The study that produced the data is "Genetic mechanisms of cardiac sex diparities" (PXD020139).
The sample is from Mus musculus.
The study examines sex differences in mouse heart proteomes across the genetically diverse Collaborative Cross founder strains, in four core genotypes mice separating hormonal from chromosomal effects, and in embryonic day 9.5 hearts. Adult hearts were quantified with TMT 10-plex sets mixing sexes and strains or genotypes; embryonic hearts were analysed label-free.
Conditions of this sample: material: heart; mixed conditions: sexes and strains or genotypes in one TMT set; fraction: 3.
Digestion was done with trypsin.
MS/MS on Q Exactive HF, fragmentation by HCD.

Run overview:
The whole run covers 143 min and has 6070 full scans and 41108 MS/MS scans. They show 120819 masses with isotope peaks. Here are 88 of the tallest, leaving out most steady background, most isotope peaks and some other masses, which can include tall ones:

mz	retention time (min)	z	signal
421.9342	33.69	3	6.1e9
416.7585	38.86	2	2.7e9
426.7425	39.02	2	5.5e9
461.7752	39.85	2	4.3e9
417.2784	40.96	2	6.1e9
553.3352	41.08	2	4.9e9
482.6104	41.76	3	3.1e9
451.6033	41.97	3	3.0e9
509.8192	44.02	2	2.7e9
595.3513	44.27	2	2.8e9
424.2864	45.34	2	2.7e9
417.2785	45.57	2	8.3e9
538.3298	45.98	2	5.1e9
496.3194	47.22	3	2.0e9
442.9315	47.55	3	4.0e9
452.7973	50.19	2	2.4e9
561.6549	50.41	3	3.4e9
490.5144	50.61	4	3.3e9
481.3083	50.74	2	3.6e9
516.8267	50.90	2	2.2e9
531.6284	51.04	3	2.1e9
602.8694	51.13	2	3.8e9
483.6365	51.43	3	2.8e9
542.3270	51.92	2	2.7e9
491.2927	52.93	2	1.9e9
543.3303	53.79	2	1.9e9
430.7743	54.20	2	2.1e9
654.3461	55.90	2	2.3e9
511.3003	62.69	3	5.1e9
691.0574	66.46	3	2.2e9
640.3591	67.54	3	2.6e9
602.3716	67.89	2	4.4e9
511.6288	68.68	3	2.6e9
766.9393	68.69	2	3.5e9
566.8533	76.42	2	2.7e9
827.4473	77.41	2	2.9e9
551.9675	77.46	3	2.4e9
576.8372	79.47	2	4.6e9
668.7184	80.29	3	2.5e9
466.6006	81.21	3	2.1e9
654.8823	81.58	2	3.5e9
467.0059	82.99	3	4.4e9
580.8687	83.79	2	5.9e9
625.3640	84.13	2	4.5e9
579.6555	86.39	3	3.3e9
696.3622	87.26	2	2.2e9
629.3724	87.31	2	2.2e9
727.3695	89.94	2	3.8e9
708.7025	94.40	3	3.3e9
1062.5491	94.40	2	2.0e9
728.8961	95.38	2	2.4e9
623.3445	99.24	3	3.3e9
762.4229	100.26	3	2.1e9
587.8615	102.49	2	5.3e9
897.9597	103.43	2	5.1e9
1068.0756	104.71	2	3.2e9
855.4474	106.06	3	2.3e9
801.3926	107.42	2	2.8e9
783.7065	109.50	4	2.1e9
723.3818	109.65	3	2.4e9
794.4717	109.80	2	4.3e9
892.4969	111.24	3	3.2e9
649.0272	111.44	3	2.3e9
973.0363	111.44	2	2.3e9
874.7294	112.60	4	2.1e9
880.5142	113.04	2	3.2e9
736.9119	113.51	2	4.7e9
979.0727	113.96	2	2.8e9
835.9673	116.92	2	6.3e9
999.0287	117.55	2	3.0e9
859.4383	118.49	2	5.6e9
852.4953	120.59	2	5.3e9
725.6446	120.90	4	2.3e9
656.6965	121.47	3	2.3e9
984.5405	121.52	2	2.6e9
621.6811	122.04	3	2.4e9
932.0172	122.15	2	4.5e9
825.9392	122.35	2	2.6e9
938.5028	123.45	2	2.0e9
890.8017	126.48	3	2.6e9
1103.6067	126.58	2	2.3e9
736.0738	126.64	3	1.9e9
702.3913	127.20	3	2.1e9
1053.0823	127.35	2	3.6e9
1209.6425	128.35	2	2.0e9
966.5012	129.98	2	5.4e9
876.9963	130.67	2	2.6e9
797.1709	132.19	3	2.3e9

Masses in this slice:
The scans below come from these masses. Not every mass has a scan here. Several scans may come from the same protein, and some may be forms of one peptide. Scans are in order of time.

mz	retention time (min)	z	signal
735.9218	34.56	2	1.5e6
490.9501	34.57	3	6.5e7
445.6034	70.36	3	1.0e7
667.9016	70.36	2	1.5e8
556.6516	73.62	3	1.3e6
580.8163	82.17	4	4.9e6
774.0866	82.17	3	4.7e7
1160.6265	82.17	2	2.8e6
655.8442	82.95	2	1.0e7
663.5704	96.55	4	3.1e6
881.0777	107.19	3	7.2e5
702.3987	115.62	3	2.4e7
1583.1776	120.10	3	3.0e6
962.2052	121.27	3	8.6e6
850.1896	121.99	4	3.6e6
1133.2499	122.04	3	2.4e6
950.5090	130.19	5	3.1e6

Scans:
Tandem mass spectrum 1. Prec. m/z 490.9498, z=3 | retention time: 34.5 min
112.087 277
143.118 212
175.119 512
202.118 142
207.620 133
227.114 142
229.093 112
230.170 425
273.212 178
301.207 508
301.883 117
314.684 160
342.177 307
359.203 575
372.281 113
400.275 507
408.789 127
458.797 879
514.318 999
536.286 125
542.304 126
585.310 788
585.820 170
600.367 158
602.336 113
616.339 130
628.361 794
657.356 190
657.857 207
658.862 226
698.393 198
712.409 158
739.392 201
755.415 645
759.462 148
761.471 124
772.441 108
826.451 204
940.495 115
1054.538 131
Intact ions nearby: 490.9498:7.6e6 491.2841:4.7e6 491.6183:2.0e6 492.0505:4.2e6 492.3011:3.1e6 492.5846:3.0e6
Best match: [+229.1629]-AVNNAGISRPSR, near certain
Source protein: Myomesin 2 (Myom2, Q14BI5)
Identified fragments:
112.087 277 imm. R-NH3
143.118 212 ?
175.119 512 y1
202.118 142 ?
207.620 133 ?
227.114 142 ?
229.093 112 int. NN
230.170 425 intact tag
273.212 178 a1
301.207 508 b1
301.883 117 ?
314.684 160 ?
342.177 307 y3-NH3
359.203 575 y3
372.281 113 a2
400.275 507 b2
408.789 127 ?
458.797 879 ?
514.318 999 b3
536.286 125 y10++
542.304 126 ?
585.310 788 y5-NH3
585.820 170 y11++
600.367 158 a4
602.336 113 y5
616.339 130 ?
628.361 794 b4
657.356 190 ?
657.857 207 ?
658.862 226 ?
698.393 198 y6-NH3
712.409 158 ?
739.392 201 b6-NH3
755.415 645 y7-NH3
759.462 148 ?
761.471 124 ?
772.441 108 y7
826.451 204 y8-NH3
940.495 115 y9-NH3
1054.538 131 y10-NH3

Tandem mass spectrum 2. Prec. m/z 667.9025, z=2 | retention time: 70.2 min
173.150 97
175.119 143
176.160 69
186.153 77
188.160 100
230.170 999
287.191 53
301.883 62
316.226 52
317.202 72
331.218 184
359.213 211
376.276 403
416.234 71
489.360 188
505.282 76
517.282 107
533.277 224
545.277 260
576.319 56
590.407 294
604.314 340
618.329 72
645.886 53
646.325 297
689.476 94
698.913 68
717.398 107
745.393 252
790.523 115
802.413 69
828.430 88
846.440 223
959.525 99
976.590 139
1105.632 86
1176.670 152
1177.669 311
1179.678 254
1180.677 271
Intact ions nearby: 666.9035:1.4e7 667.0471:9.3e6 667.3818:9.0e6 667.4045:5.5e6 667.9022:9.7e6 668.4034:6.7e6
Best match: [+229.1629]-EGETVTLK[+229.1629], near certain
Source protein: Myomesin 2 (Myom2, Q14BI5)
Identified fragments:
173.150 97 ?
175.119 143 ?
176.160 69 ?
186.153 77 ?
188.160 100 ?
230.170 999 intact tag
287.191 53 ?
301.883 62 ?
316.226 52 ?
317.202 72 ?
331.218 184 a1
359.213 211 b1
376.276 403 y1
416.234 71 b2
489.360 188 y2
505.282 76 ?
517.282 107 a3
533.277 224 ?
545.277 260 b3
576.319 56 ?
590.407 294 y3
604.314 340 ?
618.329 72 a4
645.886 53 ?
646.325 297 b4
689.476 94 y4
698.913 68 ?
717.398 107 a5
745.393 252 b5
790.523 115 y5
802.413 69 ?
828.430 88 b6-H2O
846.440 223 b6
959.525 99 b7
976.590 139 y7
1105.632 86 ?
1176.670 152 ?
1177.669 311 ?
1179.678 254 ?
1180.677 271 ?

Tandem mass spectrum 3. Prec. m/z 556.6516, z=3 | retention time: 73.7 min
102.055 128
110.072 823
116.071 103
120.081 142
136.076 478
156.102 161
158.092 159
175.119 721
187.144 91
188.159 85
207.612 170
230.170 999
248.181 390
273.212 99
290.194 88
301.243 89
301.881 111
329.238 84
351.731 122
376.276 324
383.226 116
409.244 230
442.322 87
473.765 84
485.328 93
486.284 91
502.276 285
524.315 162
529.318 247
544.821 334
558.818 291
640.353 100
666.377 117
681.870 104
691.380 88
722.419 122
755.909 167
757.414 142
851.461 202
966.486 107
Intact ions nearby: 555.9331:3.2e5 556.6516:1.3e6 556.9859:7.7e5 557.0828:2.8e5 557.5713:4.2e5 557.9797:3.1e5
Best match: [+229.1629]-K[+229.1629]DDEGLYTLR, near certain
Source protein: Myomesin 2 (Myom2, Q14BI5)
Identified fragments:
102.055 128 imm. E
110.072 823 ?
116.071 103 ?
120.081 142 ?
136.076 478 imm. Y
156.102 161 ?
158.092 159 y1-NH3
175.119 721 y1
187.144 91 ?
188.159 85 ?
207.612 170 ?
230.170 999 intact tag
248.181 390 ?
273.212 99 ?
290.194 88 ?
301.243 89 ?
301.881 111 ?
329.238 84 ?
351.731 122 b2++
376.276 324 ?
383.226 116 ?
409.244 230 b3++
442.322 87 ?
473.765 84 b4++
485.328 93 ?
486.284 91 ?
502.276 285 b5++
524.315 162 ?
529.318 247 ?
544.821 334 ?
558.818 291 b6++
640.353 100 b7++
666.377 117 ?
681.870 104 b8-H2O++
691.380 88 ?
722.419 122 y6
755.909 167 ?
757.414 142 ?
851.461 202 y7
966.486 107 y8

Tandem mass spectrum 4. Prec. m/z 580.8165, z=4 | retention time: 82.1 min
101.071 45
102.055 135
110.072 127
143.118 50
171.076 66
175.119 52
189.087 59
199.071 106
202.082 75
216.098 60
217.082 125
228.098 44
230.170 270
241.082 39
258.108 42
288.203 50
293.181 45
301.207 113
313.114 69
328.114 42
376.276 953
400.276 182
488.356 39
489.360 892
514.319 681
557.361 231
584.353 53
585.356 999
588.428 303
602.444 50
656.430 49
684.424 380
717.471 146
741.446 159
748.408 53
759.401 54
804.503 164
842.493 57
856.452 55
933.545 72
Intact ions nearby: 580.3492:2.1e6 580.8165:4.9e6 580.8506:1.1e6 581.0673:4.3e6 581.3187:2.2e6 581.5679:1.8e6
Best match: [+229.1629]-AVNAVGTSENSQESEVIK[+229.1629], near certain
Source protein: Myomesin 2 (Myom2, Q14BI5)
Identified fragments:
101.071 45 imm. Q
102.055 135 imm. E
110.072 127 ?
143.118 50 ?
171.076 66 int. TS-H2O
175.119 52 ?
189.087 59 int. TS
199.071 106 int. SE-H2O
202.082 75 int. NS
216.098 60 int. SQ
217.082 125 int. SE
228.098 44 ?
230.170 270 intact tag
241.082 39 ?
258.108 42 int. QE
288.203 50 ?
293.181 45 ?
301.207 113 b1
313.114 69 ?
328.114 42 ?
376.276 953 y1
400.276 182 b2
488.356 39 ?
489.360 892 y2
514.319 681 b3
557.361 231 a4
584.353 53 ?
585.356 999 b4
588.428 303 y3
602.444 50 ?
656.430 49 a5
684.424 380 b5
717.471 146 y4
741.446 159 b6
748.408 53 ?
759.401 54 ?
804.503 164 y5
842.493 57 b7
856.452 55 ?
933.545 72 y6

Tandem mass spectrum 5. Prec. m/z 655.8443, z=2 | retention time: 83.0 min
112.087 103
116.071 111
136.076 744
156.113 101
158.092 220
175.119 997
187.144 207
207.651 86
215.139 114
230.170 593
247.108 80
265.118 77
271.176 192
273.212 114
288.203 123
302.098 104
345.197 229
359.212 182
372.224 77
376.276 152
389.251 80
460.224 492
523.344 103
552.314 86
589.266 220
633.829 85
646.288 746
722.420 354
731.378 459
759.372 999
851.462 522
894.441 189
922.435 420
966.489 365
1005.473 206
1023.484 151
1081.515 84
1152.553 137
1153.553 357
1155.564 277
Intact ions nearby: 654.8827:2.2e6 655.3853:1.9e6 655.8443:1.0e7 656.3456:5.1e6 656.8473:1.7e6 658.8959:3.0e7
Compared with scan 3, the neutral mass is about 357.26 Da lighter. The peaks in common include scan 3's y1, y6, y7 and y8.
Best match: [+229.1629]-DDEGLYTLR, near certain
Source protein: Myomesin 2 (Myom2, Q14BI5)
Identified fragments:
112.087 103 imm. R-NH3
116.071 111 ?
136.076 744 imm. Y
156.113 101 ?
158.092 220 y1-NH3
175.119 997 y1
187.144 207 int. TL-CO
207.651 86 ?
215.139 114 int. TL
230.170 593 intact tag
247.108 80 int. YT-H2O
265.118 77 int. YT
271.176 192 y2-NH3
273.212 114 ?
288.203 123 y2
302.098 104 int. DEG
345.197 229 b1
359.212 182 ?
372.224 77 y3-NH3
376.276 152 ?
389.251 80 y3
460.224 492 b2
523.344 103 ?
552.314 86 y4
589.266 220 b3
633.829 85 ?
646.288 746 b4
722.420 354 y6
731.378 459 a5
759.372 999 b5
851.462 522 y7
894.441 189 a6
922.435 420 b6
966.489 365 y8
1005.473 206 b7-H2O
1023.484 151 b7
1081.515 84 ?
1152.553 137 ?
1153.553 357 ?
1155.564 277 ?

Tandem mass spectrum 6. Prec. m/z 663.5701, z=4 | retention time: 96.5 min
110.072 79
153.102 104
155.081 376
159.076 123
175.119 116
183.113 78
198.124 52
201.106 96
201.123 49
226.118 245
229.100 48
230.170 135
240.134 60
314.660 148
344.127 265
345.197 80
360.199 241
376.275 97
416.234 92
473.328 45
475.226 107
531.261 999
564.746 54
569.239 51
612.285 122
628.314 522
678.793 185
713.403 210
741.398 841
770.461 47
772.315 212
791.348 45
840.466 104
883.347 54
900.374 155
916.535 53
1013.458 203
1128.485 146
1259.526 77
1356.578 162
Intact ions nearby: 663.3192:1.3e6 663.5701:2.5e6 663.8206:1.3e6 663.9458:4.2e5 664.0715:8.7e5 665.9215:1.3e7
Best match: [+229.1629]-DADPLVTGAPGAPMDLQC[+57.0215]HDANR selected as M+1, near certain
Source protein: Myomesin 2 (Myom2, Q14BI5)
Identified fragments:
110.072 79 imm. H
153.102 104 ?
155.081 376 int. PG
159.076 123 int. TG
175.119 116 y1
183.113 78 int. VT-H2O
198.124 52 ?
201.106 96 int. PM-CO
201.123 49 int. VT
226.118 245 int. GAP
229.100 48 int. PM
230.170 135 intact tag
240.134 60 ?
314.660 148 ?
344.127 265 int. PMD
345.197 80 b1
360.199 241 y3
376.275 97 ?
416.234 92 b2
473.328 45 ?
475.226 107 y4
531.261 999 b3
564.746 54 y9++
569.239 51 int. PGAPMD
612.285 122 y5
628.314 522 b4
678.793 185 y11++
713.403 210 a5
741.398 841 b5
770.461 47 ?
772.315 212 y6
791.348 45 y14++
840.466 104 b6
883.347 54 y7-NH3
900.374 155 y7
916.535 53 ?
1013.458 203 y8
1128.485 146 y9
1259.526 77 y10
1356.578 162 y11

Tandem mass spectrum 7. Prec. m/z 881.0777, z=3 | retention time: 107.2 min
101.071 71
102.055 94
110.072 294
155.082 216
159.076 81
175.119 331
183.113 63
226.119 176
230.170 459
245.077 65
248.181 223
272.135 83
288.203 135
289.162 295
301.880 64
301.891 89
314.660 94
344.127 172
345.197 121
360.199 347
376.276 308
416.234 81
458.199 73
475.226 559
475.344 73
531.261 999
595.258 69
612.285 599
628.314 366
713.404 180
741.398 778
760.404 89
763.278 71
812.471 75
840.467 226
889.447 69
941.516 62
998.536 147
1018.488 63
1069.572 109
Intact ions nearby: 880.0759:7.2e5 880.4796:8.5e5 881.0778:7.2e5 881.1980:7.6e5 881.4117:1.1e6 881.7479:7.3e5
Best match: [+229.1629]-DADPLVTGAPGAPMDLQC[+47.9847]HDANR, very likely
Source protein: Myomesin 2 (Myom2, Q14BI5)
Identified fragments:
101.071 71 imm. Q
102.055 94 ?
110.072 294 imm. H
155.082 216 int. PG
159.076 81 int. TG
175.119 331 y1
183.113 63 ?
226.119 176 int. GAP
230.170 459 intact tag
245.077 65 ?
248.181 223 ?
272.135 83 y2-NH3
288.203 135 ?
289.162 295 y2
301.880 64 ?
301.891 89 ?
314.660 94 ?
344.127 172 int. PMD
345.197 121 b1
360.199 347 y3
376.276 308 ?
416.234 81 b2
458.199 73 y4-NH3
475.226 559 y4
475.344 73 ?
531.261 999 b3
595.258 69 y5-NH3
612.285 599 y5
628.314 366 b4
713.404 180 a5
741.398 778 b5
760.404 89 ?
763.278 71 y6
812.471 75 a6
840.467 226 b6
889.447 69 ?
941.516 62 b7
998.536 147 b8
1018.488 63 ?
1069.572 109 b9

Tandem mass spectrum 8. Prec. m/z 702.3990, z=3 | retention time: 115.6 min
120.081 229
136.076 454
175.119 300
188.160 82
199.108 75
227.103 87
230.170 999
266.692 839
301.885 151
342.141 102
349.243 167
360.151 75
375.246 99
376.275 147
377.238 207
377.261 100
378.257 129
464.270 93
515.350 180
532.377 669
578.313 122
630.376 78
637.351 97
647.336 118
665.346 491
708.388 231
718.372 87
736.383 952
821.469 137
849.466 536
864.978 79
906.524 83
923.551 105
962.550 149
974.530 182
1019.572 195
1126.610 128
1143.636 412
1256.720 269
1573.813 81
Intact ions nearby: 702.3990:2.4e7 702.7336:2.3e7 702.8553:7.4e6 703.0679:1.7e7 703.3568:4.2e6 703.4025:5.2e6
Best match: [+229.1629]-FSGGSAIIGYYLDK[+229.1629]R, near certain
Source protein: Myomesin 2 (Myom2, Q14BI5)
Identified fragments:
120.081 229 imm. F
136.076 454 imm. Y
175.119 300 y1
188.160 82 ?
199.108 75 ?
227.103 87 ?
230.170 999 intact tag
266.692 839 y2++
301.885 151 ?
342.141 102 ?
349.243 167 a1
360.151 75 ?
375.246 99 ?
376.275 147 ?
377.238 207 b1
377.261 100 ?
378.257 129 ?
464.270 93 b2
515.350 180 y2-NH3
532.377 669 y2
578.313 122 b4
630.376 78 y3-NH3
637.351 97 a5
647.336 118 b5-H2O
665.346 491 b5
708.388 231 a6
718.372 87 b6-H2O
736.383 952 b6
821.469 137 y13++
849.466 536 b7
864.978 79 y14++
906.524 83 y5-NH3
923.551 105 y5
962.550 149 b8
974.530 182 ?
1019.572 195 b9
1126.610 128 y7-NH3
1143.636 412 y7
1256.720 269 y8
1573.813 81 b13

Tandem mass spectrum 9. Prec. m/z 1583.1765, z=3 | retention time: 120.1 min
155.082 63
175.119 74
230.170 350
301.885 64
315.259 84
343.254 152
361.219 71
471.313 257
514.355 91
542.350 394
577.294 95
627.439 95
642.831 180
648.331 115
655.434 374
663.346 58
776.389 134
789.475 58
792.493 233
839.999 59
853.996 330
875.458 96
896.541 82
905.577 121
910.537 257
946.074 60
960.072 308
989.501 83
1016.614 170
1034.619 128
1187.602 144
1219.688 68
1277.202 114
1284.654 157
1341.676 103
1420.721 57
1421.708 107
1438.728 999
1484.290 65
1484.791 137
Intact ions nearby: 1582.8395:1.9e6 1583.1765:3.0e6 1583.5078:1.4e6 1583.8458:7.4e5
Best match: [+229.1629]-LQAIHLEGEK[+229.1629]EIVIYQDDLEGDVQIPGPPTNVQASEVSR selected as M+2, near certain
Source protein: Myomesin 2 (Myom2, Q14BI5)
Identified fragments:
155.082 63 int. PG
175.119 74 y1
230.170 350 intact tag
301.885 64 ?
315.259 84 a1
343.254 152 b1
361.219 71 y3
471.313 257 b2
514.355 91 a3
542.350 394 b3
577.294 95 y5
627.439 95 a4
642.831 180 y12++
648.331 115 y6
655.434 374 b4
663.346 58 ?
776.389 134 y7
789.475 58 b10++
792.493 233 b5
839.999 59 ?
853.996 330 b11++
875.458 96 y8
896.541 82 ?
905.577 121 b6
910.537 257 b12++
946.074 60 ?
960.072 308 b13++
989.501 83 y9
1016.614 170 b14++
1034.619 128 b7
1187.602 144 y11
1219.688 68 b17++
1277.202 114 b18++
1284.654 157 y12
1341.676 103 y13
1420.721 57 y14-H2O
1421.708 107 y14-NH3
1438.728 999 y14
1484.290 65 b22++
1484.791 137 b22++ isotope

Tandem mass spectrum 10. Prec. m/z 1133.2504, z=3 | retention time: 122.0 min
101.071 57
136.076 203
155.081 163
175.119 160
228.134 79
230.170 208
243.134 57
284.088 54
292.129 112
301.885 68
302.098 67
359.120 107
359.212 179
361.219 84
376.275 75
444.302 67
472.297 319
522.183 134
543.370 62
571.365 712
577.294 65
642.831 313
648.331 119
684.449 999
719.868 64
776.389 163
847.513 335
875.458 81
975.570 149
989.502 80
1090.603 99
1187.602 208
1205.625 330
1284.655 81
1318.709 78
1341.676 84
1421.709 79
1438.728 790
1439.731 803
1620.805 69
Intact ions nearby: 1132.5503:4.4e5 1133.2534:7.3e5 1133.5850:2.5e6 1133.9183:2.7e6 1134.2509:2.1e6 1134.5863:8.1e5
Best match: [+229.1629]-EIVIYQDDLEGDVQIPGPPTNVQASEVSR, near certain
Source protein: Myomesin 2 (Myom2, Q14BI5)
Identified fragments:
101.071 57 imm. Q
136.076 203 imm. Y
155.081 163 int. PG
175.119 160 y1
228.134 79 int. VQ
230.170 208 intact tag
243.134 57 int. LE
284.088 54 int. EGD-H2O
292.129 112 int. YQ
301.885 68 ?
302.098 67 int. EGD
359.120 107 int. QDD
359.212 179 b1
361.219 84 y3
376.275 75 ?
444.302 67 a2
472.297 319 b2
522.183 134 int. YQDD
543.370 62 a3
571.365 712 b3
577.294 65 y5
642.831 313 y12++
648.331 119 y6
684.449 999 b4
719.868 64 y14++
776.389 163 y7
847.513 335 b5
875.458 81 y8
975.570 149 b6
989.502 80 y9
1090.603 99 b7
1187.602 208 y11
1205.625 330 b8
1284.655 81 y12
1318.709 78 b9
1341.676 84 y13
1421.709 79 y14-NH3
1438.728 790 y14
1439.731 803 y14 isotope
1620.805 69 ?

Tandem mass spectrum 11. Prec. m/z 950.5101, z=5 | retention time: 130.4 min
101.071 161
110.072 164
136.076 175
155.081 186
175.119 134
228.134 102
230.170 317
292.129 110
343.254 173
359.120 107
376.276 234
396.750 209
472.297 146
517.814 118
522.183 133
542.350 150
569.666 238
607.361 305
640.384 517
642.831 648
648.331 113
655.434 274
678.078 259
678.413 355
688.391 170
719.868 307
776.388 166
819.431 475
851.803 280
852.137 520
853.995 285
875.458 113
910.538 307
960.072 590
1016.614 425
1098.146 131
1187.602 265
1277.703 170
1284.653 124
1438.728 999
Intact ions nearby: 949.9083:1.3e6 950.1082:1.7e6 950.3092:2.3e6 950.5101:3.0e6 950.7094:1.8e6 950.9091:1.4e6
Best match: [+229.1629]-LQAIHLEGEK[+229.1629]EIVIYQDDLEGDVQIPGPPTNVQASEVSR selected as M+3, very likely
Source protein: Myomesin 2 (Myom2, Q14BI5)
Identified fragments:
101.071 161 imm. Q
110.072 164 imm. H
136.076 175 imm. Y
155.081 186 int. PG
175.119 134 y1
228.134 102 int. VQ
230.170 317 intact tag
292.129 110 int. YQ
343.254 173 b1
359.120 107 int. QDD
376.276 234 ?
396.750 209 b5++
472.297 146 ?
517.814 118 b7++
522.183 133 int. YQDD
542.350 150 b3
569.666 238 b11+++
607.361 305 b12+++
640.384 517 b13+++
642.831 648 y12++
648.331 113 y6
655.434 274 b4
678.078 259 b14+++
678.413 355 b14+++ isotope
688.391 170 ?
719.868 307 y14++
776.388 166 y7
819.431 475 ?
851.803 280 b18+++
852.137 520 b18+++ isotope
853.995 285 b11++
875.458 113 y8
910.538 307 b12++
960.072 590 b13++
1016.614 425 b14++
1098.146 131 b15++
1187.602 265 y11
1277.703 170 ?
1284.653 124 y12
1438.728 999 y14

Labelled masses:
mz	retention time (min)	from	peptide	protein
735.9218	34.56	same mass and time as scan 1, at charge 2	[+229.1629]-AVNNAGISRPSR	Myom2
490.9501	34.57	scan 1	[+229.1629]-AVNNAGISRPSR	Myom2
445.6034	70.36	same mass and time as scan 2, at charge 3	[+229.1629]-EGETVTLK[+229.1629]	Myom2
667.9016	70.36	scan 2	[+229.1629]-EGETVTLK[+229.1629]	Myom2
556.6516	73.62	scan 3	[+229.1629]-K[+229.1629]DDEGLYTLR	Myom2
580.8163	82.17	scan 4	[+229.1629]-AVNAVGTSENSQESEVIK[+229.1629]	Myom2
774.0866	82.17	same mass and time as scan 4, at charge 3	[+229.1629]-AVNAVGTSENSQESEVIK[+229.1629]	Myom2
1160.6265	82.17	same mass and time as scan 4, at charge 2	[+229.1629]-AVNAVGTSENSQESEVIK[+229.1629]	Myom2
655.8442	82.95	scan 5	[+229.1629]-DDEGLYTLR	Myom2
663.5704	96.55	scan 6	[+229.1629]-DADPLVTGAPGAPMDLQC[+57.0215]HDANR selected as M+1	Myom2
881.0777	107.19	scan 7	[+229.1629]-DADPLVTGAPGAPMDLQC[+47.9847]HDANR	Myom2
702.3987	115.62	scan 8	[+229.1629]-FSGGSAIIGYYLDK[+229.1629]R	Myom2
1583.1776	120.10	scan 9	[+229.1629]-LQAIHLEGEK[+229.1629]EIVIYQDDLEGDVQIPGPPTNVQASEVSR selected as M+2	Myom2
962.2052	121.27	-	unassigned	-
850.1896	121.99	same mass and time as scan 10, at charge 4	[+229.1629]-EIVIYQDDLEGDVQIPGPPTNVQASEVSR	Myom2
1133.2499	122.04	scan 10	[+229.1629]-EIVIYQDDLEGDVQIPGPPTNVQASEVSR	Myom2
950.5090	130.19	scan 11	[+229.1629]-LQAIHLEGEK[+229.1629]EIVIYQDDLEGDVQIPGPPTNVQASEVSR selected as M+3	Myom2

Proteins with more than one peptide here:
- Scans 1, 2, 3, 4, 5, 6, 7, 8, 9, 10 and 11: 9 peptides of Myomesin 2 (Myom2, Q14BI5). These scans cover residues 291-298, 347-356, 374-396, 459-470, 486-524, 686-703 and 736-750 of its 1463 residues.